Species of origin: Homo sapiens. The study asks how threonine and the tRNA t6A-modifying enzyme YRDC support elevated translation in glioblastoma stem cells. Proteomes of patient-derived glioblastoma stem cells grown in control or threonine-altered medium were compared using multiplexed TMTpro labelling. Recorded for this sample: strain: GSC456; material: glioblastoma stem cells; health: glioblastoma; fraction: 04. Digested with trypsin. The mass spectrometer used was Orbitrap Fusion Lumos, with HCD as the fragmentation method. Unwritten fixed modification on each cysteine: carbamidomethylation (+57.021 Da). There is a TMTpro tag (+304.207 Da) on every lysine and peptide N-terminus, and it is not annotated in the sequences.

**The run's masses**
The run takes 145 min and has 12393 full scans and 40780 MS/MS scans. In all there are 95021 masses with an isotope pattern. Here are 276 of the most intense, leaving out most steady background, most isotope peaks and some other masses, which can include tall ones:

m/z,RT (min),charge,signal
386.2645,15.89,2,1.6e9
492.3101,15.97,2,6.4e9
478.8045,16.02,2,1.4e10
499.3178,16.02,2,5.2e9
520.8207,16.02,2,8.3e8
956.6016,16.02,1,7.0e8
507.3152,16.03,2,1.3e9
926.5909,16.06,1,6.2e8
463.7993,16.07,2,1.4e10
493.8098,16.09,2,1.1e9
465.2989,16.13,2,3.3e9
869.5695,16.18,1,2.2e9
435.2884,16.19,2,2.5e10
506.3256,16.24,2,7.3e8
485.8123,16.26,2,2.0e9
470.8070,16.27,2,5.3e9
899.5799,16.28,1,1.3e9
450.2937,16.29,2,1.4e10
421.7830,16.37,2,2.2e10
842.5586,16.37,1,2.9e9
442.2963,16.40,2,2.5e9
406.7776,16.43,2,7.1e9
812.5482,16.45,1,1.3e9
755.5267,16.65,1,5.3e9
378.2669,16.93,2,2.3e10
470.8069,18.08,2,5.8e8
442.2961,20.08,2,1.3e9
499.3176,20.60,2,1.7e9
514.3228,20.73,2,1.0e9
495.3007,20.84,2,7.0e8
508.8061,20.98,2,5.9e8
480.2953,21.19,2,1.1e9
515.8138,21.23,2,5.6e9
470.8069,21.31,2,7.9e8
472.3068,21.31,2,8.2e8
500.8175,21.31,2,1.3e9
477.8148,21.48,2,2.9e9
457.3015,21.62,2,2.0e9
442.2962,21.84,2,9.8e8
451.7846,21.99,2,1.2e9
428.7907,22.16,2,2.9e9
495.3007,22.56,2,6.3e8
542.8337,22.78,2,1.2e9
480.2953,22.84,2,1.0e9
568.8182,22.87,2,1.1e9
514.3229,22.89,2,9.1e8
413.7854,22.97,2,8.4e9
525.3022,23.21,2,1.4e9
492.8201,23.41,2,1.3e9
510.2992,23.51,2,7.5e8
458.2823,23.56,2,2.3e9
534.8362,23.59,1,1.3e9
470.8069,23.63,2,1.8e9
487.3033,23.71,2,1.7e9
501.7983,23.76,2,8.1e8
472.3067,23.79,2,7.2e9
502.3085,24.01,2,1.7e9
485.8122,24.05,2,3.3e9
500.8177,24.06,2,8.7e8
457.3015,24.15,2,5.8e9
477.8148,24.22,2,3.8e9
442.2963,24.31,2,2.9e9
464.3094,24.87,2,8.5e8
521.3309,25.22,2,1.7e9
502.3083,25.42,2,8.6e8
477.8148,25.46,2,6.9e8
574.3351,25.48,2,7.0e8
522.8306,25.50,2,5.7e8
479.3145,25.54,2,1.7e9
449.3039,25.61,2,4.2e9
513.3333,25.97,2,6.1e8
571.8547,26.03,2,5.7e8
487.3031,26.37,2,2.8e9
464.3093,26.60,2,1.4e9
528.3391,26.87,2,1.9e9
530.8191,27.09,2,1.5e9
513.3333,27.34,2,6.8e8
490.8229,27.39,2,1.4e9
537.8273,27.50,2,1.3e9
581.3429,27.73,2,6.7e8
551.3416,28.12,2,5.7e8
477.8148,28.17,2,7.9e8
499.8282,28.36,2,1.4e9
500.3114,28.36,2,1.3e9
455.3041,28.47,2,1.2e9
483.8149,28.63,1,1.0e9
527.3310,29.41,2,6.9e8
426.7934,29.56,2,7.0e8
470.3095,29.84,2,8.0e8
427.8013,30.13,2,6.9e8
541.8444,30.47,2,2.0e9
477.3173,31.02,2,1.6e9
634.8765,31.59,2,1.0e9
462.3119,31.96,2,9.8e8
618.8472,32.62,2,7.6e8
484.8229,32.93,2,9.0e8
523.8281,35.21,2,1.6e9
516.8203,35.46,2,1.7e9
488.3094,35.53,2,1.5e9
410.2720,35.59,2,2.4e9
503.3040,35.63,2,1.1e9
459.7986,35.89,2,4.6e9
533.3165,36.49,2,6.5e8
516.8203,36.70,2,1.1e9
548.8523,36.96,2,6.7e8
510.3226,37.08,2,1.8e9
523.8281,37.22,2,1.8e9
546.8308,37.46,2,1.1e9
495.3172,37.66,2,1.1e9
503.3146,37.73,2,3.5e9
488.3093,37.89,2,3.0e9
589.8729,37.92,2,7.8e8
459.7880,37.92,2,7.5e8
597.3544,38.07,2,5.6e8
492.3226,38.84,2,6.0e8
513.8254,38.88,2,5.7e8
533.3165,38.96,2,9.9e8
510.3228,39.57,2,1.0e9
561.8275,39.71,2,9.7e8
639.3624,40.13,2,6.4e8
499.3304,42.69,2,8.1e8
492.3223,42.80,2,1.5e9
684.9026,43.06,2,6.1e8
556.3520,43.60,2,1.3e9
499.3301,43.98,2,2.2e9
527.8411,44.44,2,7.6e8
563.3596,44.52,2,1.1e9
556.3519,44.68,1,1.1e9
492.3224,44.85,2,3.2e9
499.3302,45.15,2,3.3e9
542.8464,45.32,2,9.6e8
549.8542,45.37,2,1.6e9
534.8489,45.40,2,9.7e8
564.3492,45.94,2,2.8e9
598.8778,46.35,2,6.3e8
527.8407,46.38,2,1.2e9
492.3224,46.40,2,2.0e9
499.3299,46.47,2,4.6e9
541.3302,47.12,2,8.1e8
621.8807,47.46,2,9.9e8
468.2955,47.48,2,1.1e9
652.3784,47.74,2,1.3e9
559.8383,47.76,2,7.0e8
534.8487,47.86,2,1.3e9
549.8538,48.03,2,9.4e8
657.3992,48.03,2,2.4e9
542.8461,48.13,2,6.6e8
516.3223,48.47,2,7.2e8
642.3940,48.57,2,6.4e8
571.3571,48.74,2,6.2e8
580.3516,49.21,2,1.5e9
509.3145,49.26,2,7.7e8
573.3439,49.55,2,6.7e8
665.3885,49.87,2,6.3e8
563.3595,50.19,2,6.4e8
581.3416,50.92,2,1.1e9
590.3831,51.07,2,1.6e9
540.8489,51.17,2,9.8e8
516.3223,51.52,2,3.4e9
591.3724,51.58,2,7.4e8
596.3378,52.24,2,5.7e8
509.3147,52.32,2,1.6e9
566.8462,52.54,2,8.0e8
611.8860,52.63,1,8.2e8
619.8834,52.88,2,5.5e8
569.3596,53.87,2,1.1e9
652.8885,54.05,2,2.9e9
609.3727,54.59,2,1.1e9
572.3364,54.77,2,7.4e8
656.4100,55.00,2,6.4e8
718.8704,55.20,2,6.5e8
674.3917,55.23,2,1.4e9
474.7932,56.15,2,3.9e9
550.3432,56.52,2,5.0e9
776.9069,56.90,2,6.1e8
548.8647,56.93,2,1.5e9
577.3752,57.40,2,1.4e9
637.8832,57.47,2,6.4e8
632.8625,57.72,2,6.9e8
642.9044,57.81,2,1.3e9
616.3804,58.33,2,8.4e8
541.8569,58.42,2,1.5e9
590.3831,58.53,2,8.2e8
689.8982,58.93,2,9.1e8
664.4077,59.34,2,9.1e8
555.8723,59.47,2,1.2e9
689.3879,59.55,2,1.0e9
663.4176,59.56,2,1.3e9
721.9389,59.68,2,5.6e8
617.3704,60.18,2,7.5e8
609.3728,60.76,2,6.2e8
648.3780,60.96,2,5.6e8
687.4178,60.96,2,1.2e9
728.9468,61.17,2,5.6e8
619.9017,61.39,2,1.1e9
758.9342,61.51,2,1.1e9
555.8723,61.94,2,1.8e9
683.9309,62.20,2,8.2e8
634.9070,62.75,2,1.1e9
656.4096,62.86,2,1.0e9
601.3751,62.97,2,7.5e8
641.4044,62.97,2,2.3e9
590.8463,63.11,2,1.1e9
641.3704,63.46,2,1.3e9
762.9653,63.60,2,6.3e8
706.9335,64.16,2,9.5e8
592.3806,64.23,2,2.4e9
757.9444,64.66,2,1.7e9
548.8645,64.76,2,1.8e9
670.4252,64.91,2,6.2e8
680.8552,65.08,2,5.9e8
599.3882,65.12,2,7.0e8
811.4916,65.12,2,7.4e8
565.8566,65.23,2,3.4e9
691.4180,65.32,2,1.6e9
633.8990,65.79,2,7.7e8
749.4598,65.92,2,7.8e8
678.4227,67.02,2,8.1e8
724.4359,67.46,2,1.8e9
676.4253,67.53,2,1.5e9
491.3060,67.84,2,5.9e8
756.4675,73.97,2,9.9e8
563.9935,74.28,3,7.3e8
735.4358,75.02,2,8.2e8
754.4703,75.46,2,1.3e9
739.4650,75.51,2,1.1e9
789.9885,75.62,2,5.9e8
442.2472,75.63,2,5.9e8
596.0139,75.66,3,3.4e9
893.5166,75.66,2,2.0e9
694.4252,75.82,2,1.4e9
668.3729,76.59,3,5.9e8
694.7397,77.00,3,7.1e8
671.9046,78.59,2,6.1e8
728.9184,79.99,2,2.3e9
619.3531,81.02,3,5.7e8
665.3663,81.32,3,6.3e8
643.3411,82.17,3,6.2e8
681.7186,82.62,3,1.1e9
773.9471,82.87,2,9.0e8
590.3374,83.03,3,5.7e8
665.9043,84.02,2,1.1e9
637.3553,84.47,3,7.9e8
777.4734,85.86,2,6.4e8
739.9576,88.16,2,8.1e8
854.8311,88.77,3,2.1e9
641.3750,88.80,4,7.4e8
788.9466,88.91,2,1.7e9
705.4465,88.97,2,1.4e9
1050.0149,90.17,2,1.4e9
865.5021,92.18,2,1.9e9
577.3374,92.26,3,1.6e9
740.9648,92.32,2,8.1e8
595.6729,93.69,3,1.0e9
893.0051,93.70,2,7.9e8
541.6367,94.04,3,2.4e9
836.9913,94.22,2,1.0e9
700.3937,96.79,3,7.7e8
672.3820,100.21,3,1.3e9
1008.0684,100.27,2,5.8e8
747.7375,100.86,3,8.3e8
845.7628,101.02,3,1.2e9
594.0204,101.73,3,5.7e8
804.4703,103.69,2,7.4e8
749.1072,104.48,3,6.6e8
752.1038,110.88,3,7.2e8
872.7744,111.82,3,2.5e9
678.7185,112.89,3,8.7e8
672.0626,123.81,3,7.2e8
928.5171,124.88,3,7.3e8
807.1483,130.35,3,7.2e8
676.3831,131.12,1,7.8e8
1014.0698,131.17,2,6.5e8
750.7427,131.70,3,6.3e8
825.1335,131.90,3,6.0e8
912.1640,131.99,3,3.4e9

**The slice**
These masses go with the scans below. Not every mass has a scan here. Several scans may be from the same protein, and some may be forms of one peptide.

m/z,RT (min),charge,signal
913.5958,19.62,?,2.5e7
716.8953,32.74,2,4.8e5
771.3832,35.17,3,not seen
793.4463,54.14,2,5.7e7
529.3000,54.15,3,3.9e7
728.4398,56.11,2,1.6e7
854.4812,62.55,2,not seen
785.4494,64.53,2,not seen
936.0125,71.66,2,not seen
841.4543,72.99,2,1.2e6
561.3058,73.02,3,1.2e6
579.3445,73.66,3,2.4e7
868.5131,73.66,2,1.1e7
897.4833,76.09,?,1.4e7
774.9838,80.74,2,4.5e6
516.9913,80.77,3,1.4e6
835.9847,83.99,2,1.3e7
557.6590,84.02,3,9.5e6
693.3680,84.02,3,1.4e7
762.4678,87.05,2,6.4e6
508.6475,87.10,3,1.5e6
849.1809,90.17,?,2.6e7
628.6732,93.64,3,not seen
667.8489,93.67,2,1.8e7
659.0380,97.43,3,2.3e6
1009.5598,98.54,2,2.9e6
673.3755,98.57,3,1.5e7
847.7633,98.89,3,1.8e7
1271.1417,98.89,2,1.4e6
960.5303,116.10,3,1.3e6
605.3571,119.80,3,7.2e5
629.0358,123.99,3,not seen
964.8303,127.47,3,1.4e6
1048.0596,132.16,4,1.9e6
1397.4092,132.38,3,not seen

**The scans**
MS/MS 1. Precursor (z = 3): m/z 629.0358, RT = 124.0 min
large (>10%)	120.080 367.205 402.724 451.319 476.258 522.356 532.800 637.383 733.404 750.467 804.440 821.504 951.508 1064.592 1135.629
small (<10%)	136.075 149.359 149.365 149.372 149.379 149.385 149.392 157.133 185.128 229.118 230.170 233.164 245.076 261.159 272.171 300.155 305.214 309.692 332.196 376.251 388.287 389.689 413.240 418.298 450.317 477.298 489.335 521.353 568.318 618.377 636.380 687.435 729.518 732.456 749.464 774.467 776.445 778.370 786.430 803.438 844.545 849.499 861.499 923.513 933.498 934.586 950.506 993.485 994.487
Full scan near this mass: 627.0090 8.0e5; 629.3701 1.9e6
Top hit: ALEDAFLAIDAK
Assignment confidence: very high
Other contenders: none
From: Protein phosphatase 1G (PPM1G, O15355)
Matched peaks:
immonium F: 120.08
LA-CO internal: 157.13
LA internal: 185.13
ID internal: 229.12
FL-CO internal: 233.16
ED internal: 245.08
FL internal: 261.16
AID internal: 300.16
cleaved tag: 305.21
AFL internal: 332.20
b1+: 376.25
LAID internal: 413.24
y1+: 451.32
b2+: 489.34
y2+: 522.36
b3+: 618.38
y3+: 637.38
y4-H2O+: 732.46
b4+: 733.40
y4+: 750.47
a5+: 776.45
b5-H2O+: 786.43
b5+: 804.44
y5+: 821.50
a6+: 923.51
b6-H2O+: 933.50
y6+: 934.59
b6+: 951.51
b7+: 1064.59
b8+: 1135.63

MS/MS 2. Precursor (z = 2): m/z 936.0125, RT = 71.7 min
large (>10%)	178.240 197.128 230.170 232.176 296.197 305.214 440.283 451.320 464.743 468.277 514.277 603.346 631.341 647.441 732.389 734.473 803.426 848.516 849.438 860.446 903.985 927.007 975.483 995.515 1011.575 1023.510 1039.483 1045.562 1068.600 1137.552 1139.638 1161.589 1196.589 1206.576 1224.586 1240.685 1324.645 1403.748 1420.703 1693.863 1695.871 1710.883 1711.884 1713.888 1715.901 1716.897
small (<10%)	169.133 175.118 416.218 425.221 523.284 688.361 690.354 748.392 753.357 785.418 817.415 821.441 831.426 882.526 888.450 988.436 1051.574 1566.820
Top hit: YYTAGYNSPVK
Assignment confidence: very high
Other contenders: none
From: Heme-binding protein 2 (HEBP2, Q9Y5Z4)
Matched peaks:
PV-CO internal: 169.13
PV internal: 197.13
cleaved tag: 305.21
a1+: 440.28
y1+: 451.32
b1+: 468.28
a2+: 603.35
b2+: 631.34
y3+: 647.44
b3+: 732.39
y4+: 734.47
b4-H2O+: 785.42
b4+: 803.43
y5+: 848.52
b5+: 860.45
precursor-H2O++: 927.01
a6+: 995.52
y6+: 1011.58
b6+: 1023.51
y7-NH3+: 1051.57
y7+: 1068.60
b7+: 1137.55
y8+: 1139.64
a8+: 1196.59
b8-H2O+: 1206.58
b8+: 1224.59
y9+: 1240.69
y10+: 1403.75
b10+: 1420.70

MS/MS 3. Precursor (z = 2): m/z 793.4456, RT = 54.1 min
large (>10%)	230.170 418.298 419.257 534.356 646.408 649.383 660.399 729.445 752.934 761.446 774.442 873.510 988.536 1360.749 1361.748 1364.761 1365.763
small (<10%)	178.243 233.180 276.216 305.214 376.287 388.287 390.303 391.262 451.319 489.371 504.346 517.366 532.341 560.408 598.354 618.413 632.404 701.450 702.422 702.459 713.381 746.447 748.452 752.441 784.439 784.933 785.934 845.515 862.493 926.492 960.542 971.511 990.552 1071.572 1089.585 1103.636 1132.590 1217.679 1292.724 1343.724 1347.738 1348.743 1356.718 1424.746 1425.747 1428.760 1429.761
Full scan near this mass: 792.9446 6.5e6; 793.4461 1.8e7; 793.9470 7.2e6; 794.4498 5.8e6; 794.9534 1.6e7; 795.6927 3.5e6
Top hit: NLQNVDM(ox)K
Assignment confidence: very high
Other contenders: none
From: CD44 antigen (CD44, P16070)
Matched peaks:
cleaved tag: 305.21
a1+: 391.26
b1+: 419.26
y1+: 451.32
a2+: 504.35
b2+: 532.34
y2-CH4SO+: 534.36
y2+: 598.35
a3+: 632.40
y3-CH4SO+: 649.38
b3+: 660.40
y3+: 713.38
a4+: 746.45
y4-CH4SO+: 748.45
precursor-CH4SO++: 761.45
b4+: 774.44
precursor-H2O++: 784.44
precursor-NH3++: 784.93
a5+: 845.52
y5-CH4SO+: 862.49
b5+: 873.51
y5+: 926.49
a6+: 960.54
b6-NH3+: 971.51
b6+: 988.54
y6-CH4SO+: 990.55
b7-CH4SO+: 1071.57
y7-CH4SO+: 1103.64

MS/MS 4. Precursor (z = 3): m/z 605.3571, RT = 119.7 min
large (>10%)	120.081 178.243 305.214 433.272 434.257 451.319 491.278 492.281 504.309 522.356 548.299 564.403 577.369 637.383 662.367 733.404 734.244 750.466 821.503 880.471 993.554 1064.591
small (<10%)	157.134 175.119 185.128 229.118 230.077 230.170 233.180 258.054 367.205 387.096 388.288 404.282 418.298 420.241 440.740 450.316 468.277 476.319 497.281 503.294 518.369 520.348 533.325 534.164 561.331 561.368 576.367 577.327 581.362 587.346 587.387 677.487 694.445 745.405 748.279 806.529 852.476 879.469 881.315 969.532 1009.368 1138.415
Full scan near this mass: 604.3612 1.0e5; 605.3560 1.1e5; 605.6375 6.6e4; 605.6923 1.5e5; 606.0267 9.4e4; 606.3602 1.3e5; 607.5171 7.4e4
Against scan 1, this peptide measures about 71.04 Da lighter. The peaks in common include that scan's y1+, y2+, y3+, y4+ and y5+. Shifted by that mass: that scan's b2+ to 418.30 (b1+ here), b4+ to 662.37 (b3+ here), b5+ to 733.40 (b4+ here), b6+ to 880.47 (b5+ here), b7+ to 993.55 (b6+ here).
Top hit: LEDAFLAIDAK
Assignment confidence: very high
Other contenders: none
From: Protein phosphatase 1G (PPM1G, O15355)
Matched peaks:
immonium F: 120.08
LA-CO internal: 157.13
LA internal: 185.13
ID internal: 229.12
cleaved tag: 305.21
b1+: 418.30
y1+: 451.32
y2+: 522.36
y3+: 637.38
b3+: 662.37
b4+: 733.40
y4+: 750.47
y5+: 821.50
a5+: 852.48
b5+: 880.47
b6+: 993.55
b7+: 1064.59

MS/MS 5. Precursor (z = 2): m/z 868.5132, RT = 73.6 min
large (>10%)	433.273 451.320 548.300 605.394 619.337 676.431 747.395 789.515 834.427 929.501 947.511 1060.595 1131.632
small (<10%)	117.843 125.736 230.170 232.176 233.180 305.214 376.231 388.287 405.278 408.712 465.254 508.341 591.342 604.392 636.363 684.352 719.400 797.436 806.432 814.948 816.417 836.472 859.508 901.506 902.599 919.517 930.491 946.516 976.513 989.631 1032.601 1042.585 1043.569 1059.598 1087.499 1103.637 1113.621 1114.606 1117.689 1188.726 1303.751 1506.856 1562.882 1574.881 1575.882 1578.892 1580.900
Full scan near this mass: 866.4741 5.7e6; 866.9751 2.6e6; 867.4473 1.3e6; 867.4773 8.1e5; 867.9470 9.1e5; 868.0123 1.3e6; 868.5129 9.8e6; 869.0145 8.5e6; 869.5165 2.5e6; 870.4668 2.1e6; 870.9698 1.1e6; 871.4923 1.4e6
Top hit: QDAQSLLAPGK
Assignment confidence: very high
Other contenders: none
From: Alpha-aminoadipic semialdehyde synthase, mitochondrial (AASS, Q9UDR5)
Matched peaks:
cleaved tag: 305.21
a1+: 405.28
b1+: 433.27
y1+: 451.32
y2+: 508.34
b2+: 548.30
a3+: 591.34
y3+: 605.39
b3+: 619.34
y4+: 676.43
a4+: 719.40
b4+: 747.40
y5+: 789.52
a5+: 806.43
b5-H2O+: 816.42
b5+: 834.43
precursor-H2O++: 859.51
y6+: 902.60
a6+: 919.52
b6-H2O+: 929.50
b6-NH3+: 930.49
b6+: 947.51
y7+: 989.63
a7+: 1032.60
b7-H2O+: 1042.59
b7-NH3+: 1043.57
b7+: 1060.60
a8+: 1103.64
b8-H2O+: 1113.62
b8-NH3+: 1114.61
y8+: 1117.69
b8+: 1131.63
y9+: 1188.73
y10+: 1303.75

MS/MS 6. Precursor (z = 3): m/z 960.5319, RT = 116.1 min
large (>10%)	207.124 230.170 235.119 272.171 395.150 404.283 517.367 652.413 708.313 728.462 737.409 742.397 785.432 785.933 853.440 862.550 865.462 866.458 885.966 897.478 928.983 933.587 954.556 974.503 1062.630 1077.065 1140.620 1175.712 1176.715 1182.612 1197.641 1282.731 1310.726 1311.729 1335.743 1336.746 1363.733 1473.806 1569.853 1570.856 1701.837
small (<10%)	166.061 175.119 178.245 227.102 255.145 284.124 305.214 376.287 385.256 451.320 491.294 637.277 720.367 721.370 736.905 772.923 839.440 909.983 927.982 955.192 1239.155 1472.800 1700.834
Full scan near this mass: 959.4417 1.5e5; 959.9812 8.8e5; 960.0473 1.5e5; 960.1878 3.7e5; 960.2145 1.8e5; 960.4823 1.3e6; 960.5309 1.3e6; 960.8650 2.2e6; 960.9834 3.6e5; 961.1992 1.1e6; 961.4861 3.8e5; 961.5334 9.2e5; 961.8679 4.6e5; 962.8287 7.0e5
Top hit: VLPNPEGEGLPHCLEAPLPAVLPR
Assignment confidence: very high
Other contenders: none
From: Nucleic acid dioxygenase ALKBH1 (ALKBH1, Q13686)
Matched peaks:
y1+: 175.12
PH-CO internal: 207.12
PE internal: 227.10
PH internal: 235.12
y2-NH3+: 255.15
y2+: 272.17
PEG internal: 284.12
cleaved tag: 305.21
a1+: 376.29
y3+: 385.26
PHC internal: 395.15
b1+: 404.28
b2+: 517.37
PHCLE internal: 637.28
y6+: 652.41
PHCLEA internal: 708.31
b4+: 728.46
y13++: 736.91
y13++ 13C: 737.41
b12++: 772.92
y14++: 785.43
y14++ 13C: 785.93
y8+: 862.55
y9+: 933.59
b6+: 954.56
y10+: 1062.63
b8+: 1140.62
y11+: 1175.71
y11+ 13C: 1176.72
b9+: 1197.64
b21-H2O++: 1239.16
a10+: 1282.73
b10+: 1310.73
b10+ 13C: 1311.73
y12+: 1335.74
y12+ 13C: 1336.75
y13+: 1472.80
y13+ 13C: 1473.81
y14+: 1569.85

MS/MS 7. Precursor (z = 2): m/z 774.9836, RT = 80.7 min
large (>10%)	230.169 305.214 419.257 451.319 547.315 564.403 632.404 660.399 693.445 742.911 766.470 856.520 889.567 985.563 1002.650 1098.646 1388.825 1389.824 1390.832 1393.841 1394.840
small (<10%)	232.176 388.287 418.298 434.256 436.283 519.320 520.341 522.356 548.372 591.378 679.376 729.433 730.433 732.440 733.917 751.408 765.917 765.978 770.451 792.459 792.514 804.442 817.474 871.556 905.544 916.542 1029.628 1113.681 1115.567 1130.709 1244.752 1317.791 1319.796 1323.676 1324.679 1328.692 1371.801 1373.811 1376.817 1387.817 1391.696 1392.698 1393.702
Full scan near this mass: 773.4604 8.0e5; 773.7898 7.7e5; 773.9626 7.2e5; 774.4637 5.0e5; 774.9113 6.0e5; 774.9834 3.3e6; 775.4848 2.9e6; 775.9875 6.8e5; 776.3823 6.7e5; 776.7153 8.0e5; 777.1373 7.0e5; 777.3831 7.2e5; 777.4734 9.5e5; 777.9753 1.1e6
Top hit: NQLPVELK
Assignment confidence: very high
Other contenders: none
From: Palmitoyl-protein thioesterase ABHD10, mitochondrial (ABHD10, Q9NUJ1)
Matched peaks:
cleaved tag: 305.21
b1+: 419.26
y5-H2O++: 436.28
y1+: 451.32
a2+: 519.32
b2+: 547.32
y2+: 564.40
a3+: 632.40
b3+: 660.40
y3+: 693.45
precursor-H2O++: 765.98
precursor-NH3++: 766.47
y4+: 792.51
b5+: 856.52
y5-H2O+: 871.56
y5+: 889.57
b6+: 985.56
y6+: 1002.65
b7+: 1098.65
y7-NH3+: 1113.68
y7+: 1130.71

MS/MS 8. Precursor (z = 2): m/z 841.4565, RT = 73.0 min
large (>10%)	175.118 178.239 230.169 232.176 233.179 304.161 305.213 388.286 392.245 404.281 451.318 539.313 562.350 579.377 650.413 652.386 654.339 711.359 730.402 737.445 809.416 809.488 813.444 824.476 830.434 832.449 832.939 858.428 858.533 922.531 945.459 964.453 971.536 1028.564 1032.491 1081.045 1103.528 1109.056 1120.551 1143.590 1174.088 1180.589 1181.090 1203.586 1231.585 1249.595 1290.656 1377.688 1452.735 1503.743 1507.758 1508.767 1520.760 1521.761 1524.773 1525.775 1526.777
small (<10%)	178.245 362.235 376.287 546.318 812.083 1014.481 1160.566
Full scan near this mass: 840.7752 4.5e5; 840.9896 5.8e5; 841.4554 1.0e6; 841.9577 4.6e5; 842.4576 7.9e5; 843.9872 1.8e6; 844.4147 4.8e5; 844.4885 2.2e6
Top hit: SFDGFSSAQK
Assignment confidence: very high
Other contenders: none
From: Heme-binding protein 2 (HEBP2, Q9Y5Z4)
Matched peaks:
cleaved tag: 305.21
b1+: 392.25
y1+: 451.32
b2+: 539.31
y2-NH3+: 562.35
y2+: 579.38
y3+: 650.41
b3+: 654.34
b4+: 711.36
y4+: 737.45
y5+: 824.48
a5+: 830.43
precursor-H2O++: 832.45
precursor-NH3++: 832.94
b5+: 858.43
b6+: 945.46
y6+: 971.54
b7-H2O+: 1014.48
y7+: 1028.56
b7+: 1032.49
b8+: 1103.53
y8+: 1143.59
a9+: 1203.59
b9+: 1231.59
y9+: 1290.66

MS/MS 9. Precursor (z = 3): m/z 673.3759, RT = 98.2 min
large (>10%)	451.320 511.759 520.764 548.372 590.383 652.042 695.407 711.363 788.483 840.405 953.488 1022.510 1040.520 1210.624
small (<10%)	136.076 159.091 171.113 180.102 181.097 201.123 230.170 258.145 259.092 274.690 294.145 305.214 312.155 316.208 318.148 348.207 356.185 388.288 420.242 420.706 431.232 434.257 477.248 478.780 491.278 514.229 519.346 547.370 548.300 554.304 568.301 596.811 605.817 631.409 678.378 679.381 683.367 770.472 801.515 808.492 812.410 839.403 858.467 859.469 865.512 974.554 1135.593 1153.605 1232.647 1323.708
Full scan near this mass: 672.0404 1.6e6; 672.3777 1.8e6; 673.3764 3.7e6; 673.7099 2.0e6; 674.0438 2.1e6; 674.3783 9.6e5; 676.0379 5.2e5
Top hit: DAGYEISLGLM(ox)PK
Assignment confidence: very high
Other contenders: none
From: Alpha-aminoadipic semialdehyde synthase, mitochondrial (AASS, Q9UDR5)
Matched peaks:
immonium Y: 136.08
LG internal: 171.11
IS internal: 201.12
SLG internal: 258.15
y2++: 274.69
cleaved tag: 305.21
y3-CH4SO++: 316.21
GLM(ox) internal: 318.15
y3++: 348.21
b1+: 420.24
LGLM(ox) internal: 431.23
y1+: 451.32
b2+: 491.28
b3+: 548.30
y2+: 548.37
y3-CH4SO+: 631.41
precursor-CH4SO+++: 652.04
y3-NH3+: 678.38
a4+: 683.37
y3+: 695.41
b4+: 711.36
y5-CH4SO+: 801.52
y4+: 808.49
a5+: 812.41
b5+: 840.41
y5+: 865.51
b6+: 953.49
b7-H2O+: 1022.51
b7+: 1040.52
b8-H2O+: 1135.59
b8+: 1153.61
b9+: 1210.62
b10+: 1323.71

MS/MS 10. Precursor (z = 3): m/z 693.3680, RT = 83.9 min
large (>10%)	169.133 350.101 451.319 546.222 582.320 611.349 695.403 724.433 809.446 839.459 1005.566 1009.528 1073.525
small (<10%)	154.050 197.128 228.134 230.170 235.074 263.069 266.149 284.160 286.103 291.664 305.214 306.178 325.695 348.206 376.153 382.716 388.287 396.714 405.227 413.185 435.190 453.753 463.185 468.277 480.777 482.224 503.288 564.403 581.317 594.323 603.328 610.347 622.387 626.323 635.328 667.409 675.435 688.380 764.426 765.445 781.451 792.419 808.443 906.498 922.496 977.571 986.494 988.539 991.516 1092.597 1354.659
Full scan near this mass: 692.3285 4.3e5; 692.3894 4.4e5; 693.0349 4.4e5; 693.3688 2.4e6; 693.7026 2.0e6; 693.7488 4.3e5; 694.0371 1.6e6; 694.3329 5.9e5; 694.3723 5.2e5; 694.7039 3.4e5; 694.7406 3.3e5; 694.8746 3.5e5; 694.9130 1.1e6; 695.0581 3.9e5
Top hit: YNINPVSM(ox)DICK
Assignment confidence: very high
Other contenders: none
From: Alpha-aminoadipic semialdehyde synthase, mitochondrial (AASS, Q9UDR5)
Matched peaks:
PV-CO internal: 169.13
PV internal: 197.13
NI internal: 228.13
SM(ox) internal: 235.07
M(ox)D internal: 263.07
PVS-H2O internal: 266.15
PVS internal: 284.16
cleaved tag: 305.21
y2++: 306.18
SM(ox)D internal: 350.10
M(ox)DI internal: 376.15
y1+: 451.32
SM(ox)DI internal: 463.19
b1+: 468.28
PVSM(ox)D internal: 546.22
b2+: 582.32
y2-NH3+: 594.32
y8-CH4SO++: 603.33
y2+: 611.35
y8-H2O++: 626.32
y8++: 635.33
a3+: 667.41
b3+: 695.40
y3+: 724.43
a4+: 781.45
b4-NH3+: 792.42
b4+: 809.45
y4+: 839.46
b5+: 906.50
y5-CH4SO+: 922.50
a6+: 977.57
y5+: 986.49
b6-NH3+: 988.54
b6+: 1005.57
y6-CH4SO+: 1009.53
y6+: 1073.53
b7+: 1092.60
b9+: 1354.66

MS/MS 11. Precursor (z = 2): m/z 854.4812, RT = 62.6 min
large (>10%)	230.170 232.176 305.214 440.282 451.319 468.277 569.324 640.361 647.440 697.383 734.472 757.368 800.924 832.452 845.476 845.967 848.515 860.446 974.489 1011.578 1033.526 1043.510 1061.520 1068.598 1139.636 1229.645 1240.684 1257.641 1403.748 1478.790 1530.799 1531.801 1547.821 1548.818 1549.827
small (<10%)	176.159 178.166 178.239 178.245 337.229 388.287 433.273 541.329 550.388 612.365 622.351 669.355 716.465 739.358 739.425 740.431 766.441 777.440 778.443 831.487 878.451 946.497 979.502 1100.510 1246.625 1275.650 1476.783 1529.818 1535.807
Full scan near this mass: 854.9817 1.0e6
Against scan 2, the neutral mass is about 163.06 Da lighter. Recurring here: scan 2's y1+, y3+, y4+, y5+, y6+, y7+, y8+ and y9+. Moved by the same mass: scan 2's b3+ to 569.32 (b2+ here), b4+ to 640.36 (b3+ here), b5+ to 697.38 (b4+ here), b6+ to 860.45 (b5+ here), b7+ to 974.49 (b6+ here).
Top hit: YTAGYNSPVK
Assignment confidence: very high
Other contenders: none
From: Heme-binding protein 2 (HEBP2, Q9Y5Z4)
Matched peaks:
cleaved tag: 305.21
a1+: 440.28
y1+: 451.32
b1+: 468.28
a2+: 541.33
y2+: 550.39
b2+: 569.32
a3+: 612.37
b3-H2O+: 622.35
b3+: 640.36
y3+: 647.44
b4+: 697.38
y4-H2O+: 716.47
y4+: 734.47
y5-NH3+: 831.49
a5+: 832.45
precursor-H2O++: 845.48
precursor-NH3++: 845.97
y5+: 848.52
b5+: 860.45
a6+: 946.50
b6+: 974.49
y6+: 1011.58
a7+: 1033.53
b7-H2O+: 1043.51
b7+: 1061.52
y7+: 1068.60
y8+: 1139.64
a9+: 1229.65
y9+: 1240.68
b9+: 1257.64

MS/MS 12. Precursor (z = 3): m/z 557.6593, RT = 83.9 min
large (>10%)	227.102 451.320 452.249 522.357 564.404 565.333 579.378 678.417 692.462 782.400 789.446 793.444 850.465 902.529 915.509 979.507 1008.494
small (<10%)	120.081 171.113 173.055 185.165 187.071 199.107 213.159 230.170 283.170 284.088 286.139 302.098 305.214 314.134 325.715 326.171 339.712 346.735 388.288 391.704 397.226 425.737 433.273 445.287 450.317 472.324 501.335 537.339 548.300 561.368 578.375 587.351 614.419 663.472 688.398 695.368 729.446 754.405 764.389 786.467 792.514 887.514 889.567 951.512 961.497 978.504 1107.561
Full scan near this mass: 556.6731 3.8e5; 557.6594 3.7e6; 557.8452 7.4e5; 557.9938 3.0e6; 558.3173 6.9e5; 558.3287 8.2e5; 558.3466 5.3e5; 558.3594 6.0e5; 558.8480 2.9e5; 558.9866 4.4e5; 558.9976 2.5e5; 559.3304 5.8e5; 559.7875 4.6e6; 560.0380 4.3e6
Top hit: M(ox)LLDGEIGAK
Assignment confidence: very high
Other contenders: none
From: Alpha-aminoadipic semialdehyde synthase, mitochondrial (AASS, Q9UDR5)
Matched peaks:
IG internal: 171.11
DG internal: 173.06
GE internal: 187.07
DGE-H2O internal: 284.09
LDG internal: 286.14
DGE internal: 302.10
cleaved tag: 305.21
y4++: 346.74
y1+: 451.32
b1+: 452.25
b2-CH4SO+: 501.34
y2+: 522.36
a2+: 537.34
y3-H2O+: 561.37
b2+: 565.33
y3+: 579.38
b3-CH4SO+: 614.42
b3+: 678.42
y4+: 692.46
b4-CH4SO+: 729.45
b5-CH4SO+: 786.47
b4+: 793.44
b5+: 850.47
b6-CH4SO+: 915.51
a6+: 951.51
b6-H2O+: 961.50
b6+: 979.51

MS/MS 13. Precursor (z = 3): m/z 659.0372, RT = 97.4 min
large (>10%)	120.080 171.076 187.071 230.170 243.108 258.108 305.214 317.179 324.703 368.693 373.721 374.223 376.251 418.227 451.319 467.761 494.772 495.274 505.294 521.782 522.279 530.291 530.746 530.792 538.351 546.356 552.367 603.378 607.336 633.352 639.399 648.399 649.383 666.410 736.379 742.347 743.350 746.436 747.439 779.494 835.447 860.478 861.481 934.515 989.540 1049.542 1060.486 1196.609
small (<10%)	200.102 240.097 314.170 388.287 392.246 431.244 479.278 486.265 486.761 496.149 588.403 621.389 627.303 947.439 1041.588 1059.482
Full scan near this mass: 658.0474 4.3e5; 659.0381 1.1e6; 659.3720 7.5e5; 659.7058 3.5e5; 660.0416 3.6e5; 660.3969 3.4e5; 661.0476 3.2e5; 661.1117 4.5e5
Top hit: SSQEVVDFIQSK
Assignment confidence: very high
Other contenders: none
From: Protein phosphatase 1G (PPM1G, O15355)
Matched peaks:
immonium F: 120.08
cleaved tag: 305.21
VVD internal: 314.17
y3-H2O++: 324.70
b1+: 392.25
y1+: 451.32
b2+: 479.28
y2+: 538.35
b3+: 607.34
y3-H2O+: 648.40
y3-NH3+: 649.38
y3+: 666.41
b4+: 736.38
y4+: 779.49
b5+: 835.45
b6+: 934.52
y6+: 1041.59
b7+: 1049.54
b8+: 1196.61

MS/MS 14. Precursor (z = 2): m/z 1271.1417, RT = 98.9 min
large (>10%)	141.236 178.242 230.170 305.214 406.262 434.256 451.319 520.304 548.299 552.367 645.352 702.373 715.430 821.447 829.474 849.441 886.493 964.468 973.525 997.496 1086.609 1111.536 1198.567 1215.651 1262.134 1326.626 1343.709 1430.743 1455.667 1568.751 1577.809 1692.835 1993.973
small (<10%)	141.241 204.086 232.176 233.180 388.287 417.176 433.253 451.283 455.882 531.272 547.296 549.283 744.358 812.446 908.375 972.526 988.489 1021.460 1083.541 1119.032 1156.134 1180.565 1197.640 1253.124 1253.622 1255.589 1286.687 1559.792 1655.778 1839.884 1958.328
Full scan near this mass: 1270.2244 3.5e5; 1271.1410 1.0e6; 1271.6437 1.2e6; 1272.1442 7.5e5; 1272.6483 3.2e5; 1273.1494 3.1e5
Top hit: ENPGFDFSGAEISGNYTK
Assignment confidence: very high
Other contenders: none
From: NudC domain-containing protein 2 (NUDCD2, Q8WVJ2)
Matched peaks:
cleaved tag: 305.21
a1+: 406.26
PGFD internal: 417.18
b1+: 434.26
y1+: 451.32
a2+: 520.30
b2-NH3+: 531.27
b2+: 548.30
y2+: 552.37
b3+: 645.35
b4+: 702.37
y3+: 715.43
y4-NH3+: 812.45
a5+: 821.45
y4+: 829.47
b5+: 849.44
y5+: 886.49
b6+: 964.47
y6+: 973.53
y16-H2O++: 988.49
y16++: 997.50
a7+: 1083.54
y7+: 1086.61
b7+: 1111.54
b8-H2O+: 1180.57
y8-H2O+: 1197.64
b8+: 1198.57
y8+: 1215.65
b9+: 1255.59
precursor-H2O++: 1262.13
y9+: 1286.69
b10+: 1326.63
y10+: 1343.71
y11+: 1430.74
b11+: 1455.67
y12-H2O+: 1559.79
b12+: 1568.75
y12+: 1577.81
b13+: 1655.78
y13+: 1692.84
y16+: 1993.97

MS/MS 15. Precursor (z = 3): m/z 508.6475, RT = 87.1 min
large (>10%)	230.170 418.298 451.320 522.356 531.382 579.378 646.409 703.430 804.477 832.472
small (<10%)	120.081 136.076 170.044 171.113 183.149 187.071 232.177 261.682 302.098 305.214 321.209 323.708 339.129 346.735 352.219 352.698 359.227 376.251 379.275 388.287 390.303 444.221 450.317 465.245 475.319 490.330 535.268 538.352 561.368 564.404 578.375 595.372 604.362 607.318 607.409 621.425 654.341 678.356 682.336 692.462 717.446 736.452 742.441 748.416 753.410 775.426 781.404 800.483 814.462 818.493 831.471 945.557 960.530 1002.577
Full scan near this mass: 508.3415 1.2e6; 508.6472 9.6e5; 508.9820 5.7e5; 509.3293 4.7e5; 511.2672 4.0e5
Compared with scan 12, this peptide measures about 147.04 Da lighter. Recurring here: that scan's y1+, y2+, y3+, y4+ and y4++. Moved by the same mass: scan 12's b2+ to 418.30 (b1+ here), b3+ to 531.38 (b2+ here), b4+ to 646.41 (b3+ here), b5+ to 703.43 (b4+ here), b6+ to 832.47 (b5+ here).
Top hit: LLDGEIGAK
Assignment confidence: very high
Other contenders: none
From: Alpha-aminoadipic semialdehyde synthase, mitochondrial (AASS, Q9UDR5)
Matched peaks:
IG internal: 171.11
GE internal: 187.07
y2++: 261.68
DGE internal: 302.10
cleaved tag: 305.21
y4++: 346.74
a1+: 390.30
b1+: 418.30
y1+: 451.32
y2+: 522.36
b2+: 531.38
y3-H2O+: 561.37
y3+: 579.38
b3+: 646.41
y4+: 692.46
b4+: 703.43
y5-NH3+: 804.48
b5-H2O+: 814.46
b5+: 832.47
b6+: 945.56
b7+: 1002.58

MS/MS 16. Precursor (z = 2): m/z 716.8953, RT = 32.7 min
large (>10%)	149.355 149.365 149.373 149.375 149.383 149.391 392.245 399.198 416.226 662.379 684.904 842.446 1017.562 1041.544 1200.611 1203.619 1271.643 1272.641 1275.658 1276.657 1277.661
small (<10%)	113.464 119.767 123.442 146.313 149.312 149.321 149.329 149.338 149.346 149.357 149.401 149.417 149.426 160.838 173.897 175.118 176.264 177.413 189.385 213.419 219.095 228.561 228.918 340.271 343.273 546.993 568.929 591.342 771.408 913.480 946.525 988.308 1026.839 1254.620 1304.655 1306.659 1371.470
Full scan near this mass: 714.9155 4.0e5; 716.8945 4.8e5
Top hit: SQAAAAAAAPGSR
Assignment confidence: very high
Other contenders: none
From: Forkhead box protein O3B (FOXO3B, A0A2Z4LIS9) (or a close relative)
Matched peaks:
y1+: 175.12
b1+: 392.25
y4-NH3+: 399.20
y4+: 416.23
b3+: 591.34
b4+: 662.38
y9+: 771.41
y10+: 842.45
y11+: 913.48
b8+: 946.53
b9+: 1017.56
y12+: 1041.54

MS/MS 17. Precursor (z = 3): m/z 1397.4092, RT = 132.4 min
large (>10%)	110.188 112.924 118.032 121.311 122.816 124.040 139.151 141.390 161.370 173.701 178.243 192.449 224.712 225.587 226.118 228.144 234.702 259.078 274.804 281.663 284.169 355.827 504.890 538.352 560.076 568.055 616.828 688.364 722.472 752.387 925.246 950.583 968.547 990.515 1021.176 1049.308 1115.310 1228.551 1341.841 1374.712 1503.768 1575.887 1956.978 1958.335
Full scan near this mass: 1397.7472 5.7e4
Top hit: LGGDNTQLEAAEWLGLLGDEQVPQAESILDALSK as its M+1 isotope
Assignment confidence: low
Other contenders: none
From: Alpha-aminoadipic semialdehyde synthase, mitochondrial (AASS, Q9UDR5), if the peptide is right
Matched peaks:
y2+: 538.35
y4+: 722.47
y6+: 950.58
b7+: 990.52
b11+: 1374.71
b12+: 1503.77
y12+: 1575.89

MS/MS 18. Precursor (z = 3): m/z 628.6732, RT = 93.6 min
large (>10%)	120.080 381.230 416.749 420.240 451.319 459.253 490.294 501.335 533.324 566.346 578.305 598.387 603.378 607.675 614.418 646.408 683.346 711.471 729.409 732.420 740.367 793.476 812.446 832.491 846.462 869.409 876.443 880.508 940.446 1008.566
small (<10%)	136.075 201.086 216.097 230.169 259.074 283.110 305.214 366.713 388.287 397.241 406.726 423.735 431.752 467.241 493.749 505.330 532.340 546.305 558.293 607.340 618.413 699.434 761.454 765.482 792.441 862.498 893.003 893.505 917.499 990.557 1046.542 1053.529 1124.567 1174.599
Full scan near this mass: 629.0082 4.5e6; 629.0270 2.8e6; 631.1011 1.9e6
Top hit: DLLFSQM(ox)YDK
Assignment confidence: very high
Other contenders: none
From: Vacuolar protein sorting-associated protein 8 homolog (VPS8, Q8N3P4)
Matched peaks:
immonium F: 120.08
immonium Y: 136.08
SQ internal: 216.10
cleaved tag: 305.21
b1+: 420.24
y1+: 451.32
y5-H2O++: 493.75
a2+: 505.33
b2+: 533.32
y2+: 566.35
precursor-CH4SO+++: 607.34
precursor-CH4SO+++ 13C: 607.68
a3+: 618.41
b3+: 646.41
y3+: 729.41
a4+: 765.48
b4+: 793.48
y4-CH4SO+: 812.45
b5-H2O+: 862.50
y4+: 876.44
b5+: 880.51
b6-H2O+: 990.56
b6+: 1008.57
y7-CH4SO+: 1174.60

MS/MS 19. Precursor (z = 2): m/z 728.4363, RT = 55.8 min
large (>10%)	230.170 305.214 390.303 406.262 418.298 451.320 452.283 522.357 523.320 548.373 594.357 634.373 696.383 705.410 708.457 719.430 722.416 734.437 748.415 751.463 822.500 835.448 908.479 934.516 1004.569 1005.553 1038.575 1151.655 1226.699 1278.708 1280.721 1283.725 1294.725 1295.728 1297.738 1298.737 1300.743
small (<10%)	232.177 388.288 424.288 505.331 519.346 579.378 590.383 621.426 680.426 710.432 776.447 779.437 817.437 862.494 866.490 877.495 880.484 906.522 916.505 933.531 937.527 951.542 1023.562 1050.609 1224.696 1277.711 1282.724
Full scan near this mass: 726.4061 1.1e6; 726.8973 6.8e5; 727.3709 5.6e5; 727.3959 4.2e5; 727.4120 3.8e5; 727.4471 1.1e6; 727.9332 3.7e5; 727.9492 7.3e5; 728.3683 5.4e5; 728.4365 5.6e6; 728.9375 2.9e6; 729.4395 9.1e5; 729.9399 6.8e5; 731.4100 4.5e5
Top hit: LSENSVAK
Assignment confidence: very high
Other contenders: none
From: Vacuolar protein sorting-associated protein 8 homolog (VPS8, Q8N3P4)
Matched peaks:
cleaved tag: 305.21
a1+: 390.30
b1+: 418.30
y1+: 451.32
b2+: 505.33
y2+: 522.36
y3+: 621.43
b3+: 634.37
y4+: 708.46
precursor-H2O++: 719.43
b4+: 748.42
b5-H2O+: 817.44
y5+: 822.50
b5+: 835.45
a6+: 906.52
b6-H2O+: 916.51
y6-H2O+: 933.53
b6+: 934.52
y6+: 951.54
b7+: 1005.55
y7+: 1038.58
Probably co-isolated: FAAQGEPK/2 at m/z 728.43, with b2+ 523.32, y2+ 548.37, b3+ 594.36, b4+ 722.42, y4+ 734.44, b5+ 779.44, y5+ 862.49, b6+ 908.48, y7+ 1004.57

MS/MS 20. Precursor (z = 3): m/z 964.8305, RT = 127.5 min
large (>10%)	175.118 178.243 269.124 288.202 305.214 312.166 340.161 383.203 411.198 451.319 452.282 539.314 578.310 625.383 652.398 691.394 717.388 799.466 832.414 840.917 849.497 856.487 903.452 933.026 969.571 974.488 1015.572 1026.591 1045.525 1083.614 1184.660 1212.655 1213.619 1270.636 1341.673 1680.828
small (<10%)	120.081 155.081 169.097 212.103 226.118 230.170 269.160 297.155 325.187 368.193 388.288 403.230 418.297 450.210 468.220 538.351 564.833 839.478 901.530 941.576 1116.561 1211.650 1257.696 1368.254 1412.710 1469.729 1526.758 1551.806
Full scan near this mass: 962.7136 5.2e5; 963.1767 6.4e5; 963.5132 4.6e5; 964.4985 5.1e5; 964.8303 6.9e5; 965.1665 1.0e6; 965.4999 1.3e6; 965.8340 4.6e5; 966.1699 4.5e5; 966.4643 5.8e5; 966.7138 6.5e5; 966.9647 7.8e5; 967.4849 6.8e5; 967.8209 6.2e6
Top hit: FSLFGLGGEPGGGAAGPAAAADGGTVDLR
Assignment confidence: very high
Other contenders: none
From: Golgi-resident adenosine 3',5'-bisphosphate 3'-phosphatase (BPNT2, Q9NX62)
Matched peaks:
immonium F: 120.08
PG internal: 155.08
PA internal: 169.10
y1+: 175.12
PGG internal: 212.10
AGP internal: 226.12
PGGG internal: 269.12
y2+: 288.20
AAGP internal: 297.16
cleaved tag: 305.21
PGGGA internal: 340.16
y3+: 403.23
PGGGAA internal: 411.20
b1+: 452.28
b2+: 539.31
b3+: 652.40
y7+: 717.39
b4+: 799.47
y8+: 832.41
y20++: 840.92
b5+: 856.49
y9+: 903.45
a6+: 941.58
b6+: 969.57
y10+: 974.49
b7+: 1026.59
y11+: 1045.53
b8+: 1083.61
y12+: 1116.56
a9+: 1184.66
b9+: 1212.66
y13+: 1213.62
y14+: 1270.64
y15+: 1341.67
y16+: 1412.71
y17+: 1469.73
y18+: 1526.76
b14+: 1551.81
y20+: 1680.83

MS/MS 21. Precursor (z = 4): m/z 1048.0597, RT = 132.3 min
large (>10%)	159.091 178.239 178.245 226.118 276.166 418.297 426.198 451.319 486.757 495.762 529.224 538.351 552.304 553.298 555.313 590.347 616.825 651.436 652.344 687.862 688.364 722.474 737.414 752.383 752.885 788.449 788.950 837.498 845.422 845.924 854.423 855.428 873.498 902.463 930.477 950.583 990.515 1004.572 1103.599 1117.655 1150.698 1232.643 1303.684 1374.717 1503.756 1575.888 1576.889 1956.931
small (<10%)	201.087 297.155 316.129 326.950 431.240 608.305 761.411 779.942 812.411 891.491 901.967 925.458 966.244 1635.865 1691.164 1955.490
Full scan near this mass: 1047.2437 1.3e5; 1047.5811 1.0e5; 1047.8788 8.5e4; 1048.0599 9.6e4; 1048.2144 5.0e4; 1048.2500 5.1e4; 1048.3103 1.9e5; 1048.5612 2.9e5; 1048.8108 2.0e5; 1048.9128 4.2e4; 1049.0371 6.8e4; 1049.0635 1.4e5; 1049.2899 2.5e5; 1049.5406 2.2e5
Top hit: LGGDNTQLEAAEWLGLLGDEQVPQAESILDALSK
Assignment confidence: high
Other contenders: none
From: Alpha-aminoadipic semialdehyde synthase, mitochondrial (AASS, Q9UDR5)
Matched peaks:
immonium W: 159.09
EA internal: 201.09
PQ internal: 226.12
PQA internal: 297.16
EW internal: 316.13
b1+: 418.30
PQAE internal: 426.20
y1+: 451.32
y2+: 538.35
y3+: 651.44
y4+: 722.47
b5+: 761.41
y12-NH3++: 779.94
y12++: 788.45
y12++ 13C: 788.95
y5+: 837.50
y6+: 950.58
b7+: 990.52
b8+: 1103.60
y8+: 1150.70
b9+: 1232.64
b10+: 1303.68
b11+: 1374.72
b12+: 1503.76
y12+: 1575.89
y12+ 13C: 1576.89

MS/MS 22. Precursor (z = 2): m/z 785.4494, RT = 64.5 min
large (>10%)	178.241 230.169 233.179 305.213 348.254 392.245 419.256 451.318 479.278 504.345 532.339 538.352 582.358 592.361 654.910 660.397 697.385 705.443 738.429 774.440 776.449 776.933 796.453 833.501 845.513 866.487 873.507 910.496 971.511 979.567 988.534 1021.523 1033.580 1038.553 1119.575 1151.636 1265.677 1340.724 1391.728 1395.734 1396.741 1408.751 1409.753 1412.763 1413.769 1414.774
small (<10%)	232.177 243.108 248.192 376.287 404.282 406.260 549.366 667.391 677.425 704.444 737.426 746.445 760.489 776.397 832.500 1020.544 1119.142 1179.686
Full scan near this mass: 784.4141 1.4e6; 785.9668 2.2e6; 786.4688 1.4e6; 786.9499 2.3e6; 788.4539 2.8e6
Against scan 3, the neutral mass is about 15.99 Da lighter. Recurring here: that scan's b1+, b2+, b3+, b4+, b5+, b6+ and y1+. Moved by the same mass: that scan's y2+ to 582.36, y3+ to 697.39, y5+ to 910.50.
Top hit: NLQNVDMK
Assignment confidence: very high
Other contenders: none
From: CD44 antigen (CD44, P16070)
Matched peaks:
QN internal: 243.11
cleaved tag: 305.21
b1+: 419.26
y1+: 451.32
a2+: 504.35
b2+: 532.34
y2+: 582.36
b3+: 660.40
y3+: 697.39
a4+: 746.45
b4+: 774.44
precursor-NH3++: 776.93
y4+: 796.45
a5+: 845.51
b5+: 873.51
y5+: 910.50
b6-NH3+: 971.51
b6+: 988.53
y6-H2O+: 1020.54
y6-NH3+: 1021.52
y6+: 1038.55
b7+: 1119.58
y7+: 1151.64

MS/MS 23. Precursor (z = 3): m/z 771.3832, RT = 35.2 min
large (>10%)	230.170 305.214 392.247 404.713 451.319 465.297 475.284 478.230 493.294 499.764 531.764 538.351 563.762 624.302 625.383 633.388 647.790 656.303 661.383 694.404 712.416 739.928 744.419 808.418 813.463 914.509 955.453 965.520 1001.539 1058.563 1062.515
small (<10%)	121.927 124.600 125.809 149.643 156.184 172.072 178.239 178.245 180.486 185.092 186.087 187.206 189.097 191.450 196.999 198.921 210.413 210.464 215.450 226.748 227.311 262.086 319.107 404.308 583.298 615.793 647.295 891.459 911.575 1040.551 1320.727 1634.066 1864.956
Top hit: STPAM(ox)M(ox)NGQGSTTSSSK
Assignment confidence: very high
Other contenders: none
From: Zinc finger protein AEBP2 (AEBP2, Q6ZN18)
Matched peaks:
NG internal: 172.07
GQ internal: 186.09
M(ox)N internal: 262.09
cleaved tag: 305.21
M(ox)NG internal: 319.11
b1+: 392.25
y1+: 451.32
a2+: 465.30
b2-H2O+: 475.28
b2+: 493.29
y2+: 538.35
y3+: 625.38
a4+: 633.39
b4+: 661.38
y4-H2O+: 694.40
y4+: 712.42
b5-CH4SO+: 744.42
b5+: 808.42
y5+: 813.46
b6-CH4SO+: 891.46
y6+: 914.51
b6+: 955.45
y7+: 1001.54
y8-H2O+: 1040.55
y8+: 1058.56
b8-CH4SO+: 1062.52

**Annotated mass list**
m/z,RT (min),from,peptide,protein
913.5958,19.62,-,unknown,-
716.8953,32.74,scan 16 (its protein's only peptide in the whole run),SQAAAAAAAPGSR,FOXO3B (or a close relative) (rests on one peptide)
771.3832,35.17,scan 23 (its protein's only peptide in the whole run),STPAM(ox)M(ox)NGQGSTTSSSK,AEBP2 (rests on one peptide)
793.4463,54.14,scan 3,NLQNVDM(ox)K,CD44
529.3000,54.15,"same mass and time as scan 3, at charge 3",NLQNVDM(ox)K,CD44
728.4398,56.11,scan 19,LSENSVAK,VPS8
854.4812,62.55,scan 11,YTAGYNSPVK,HEBP2
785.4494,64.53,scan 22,NLQNVDMK,CD44
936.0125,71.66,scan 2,YYTAGYNSPVK,HEBP2
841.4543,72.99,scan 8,SFDGFSSAQK,HEBP2
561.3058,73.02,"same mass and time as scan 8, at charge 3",SFDGFSSAQK,HEBP2
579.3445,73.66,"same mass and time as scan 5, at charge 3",QDAQSLLAPGK,AASS
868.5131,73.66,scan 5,QDAQSLLAPGK,AASS
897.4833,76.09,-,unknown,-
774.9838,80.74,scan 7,NQLPVELK,ABHD10
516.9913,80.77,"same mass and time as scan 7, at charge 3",NQLPVELK,ABHD10
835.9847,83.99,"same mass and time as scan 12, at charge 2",M(ox)LLDGEIGAK,AASS
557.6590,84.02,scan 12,M(ox)LLDGEIGAK,AASS
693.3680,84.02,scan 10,YNINPVSM(ox)DICK,AASS
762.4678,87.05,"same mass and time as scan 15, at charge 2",LLDGEIGAK,AASS
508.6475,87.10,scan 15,LLDGEIGAK,AASS
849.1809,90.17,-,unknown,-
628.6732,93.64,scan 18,DLLFSQM(ox)YDK,VPS8
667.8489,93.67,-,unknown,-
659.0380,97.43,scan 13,SSQEVVDFIQSK,PPM1G
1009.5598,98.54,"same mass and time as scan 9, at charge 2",DAGYEISLGLM(ox)PK,AASS
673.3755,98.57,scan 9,DAGYEISLGLM(ox)PK,AASS
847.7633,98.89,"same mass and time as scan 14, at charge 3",ENPGFDFSGAEISGNYTK,NUDCD2
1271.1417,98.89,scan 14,ENPGFDFSGAEISGNYTK,NUDCD2
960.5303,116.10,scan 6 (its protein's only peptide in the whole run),VLPNPEGEGLPHCLEAPLPAVLPR,ALKBH1 (rests on one peptide)
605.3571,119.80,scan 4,LEDAFLAIDAK,PPM1G
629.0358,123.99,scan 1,ALEDAFLAIDAK,PPM1G
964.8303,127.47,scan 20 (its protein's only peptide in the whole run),FSLFGLGGEPGGGAAGPAAAADGGTVDLR,BPNT2 (rests on one peptide)
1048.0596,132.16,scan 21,LGGDNTQLEAAEWLGLLGDEQVPQAESILDALSK,AASS
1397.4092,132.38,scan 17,LGGDNTQLEAAEWLGLLGDEQVPQAESILDALSK as its M+1 isotope (uncertain),"AASS, if the peptide is right"

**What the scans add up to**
- Scans 1, 4 and 13: 3 peptides of Protein phosphatase 1G (PPM1G, O15355). These scans cover residues 93-104 and 448-459 of its 546 residues.
- Scans 2, 8 and 11: 3 peptides of Heme-binding protein 2 (HEBP2, Q9Y5Z4). These scans cover residues 141-150 and 174-184 of its 205 residues.
- Scans 5, 9, 10, 12, 15 and 21: 6 peptides of Alpha-aminoadipic semialdehyde synthase, mitochondrial (AASS, Q9UDR5). These scans cover residues 200-212, 323-333, 524-535, 787-820 and 884-893 of its 926 residues. Scan 17 may belong here too.
- Scans 18 and 19: 2 peptides of Vacuolar protein sorting-associated protein 8 homolog (VPS8, Q8N3P4). These scans cover residues 595-612 of its 1428 residues.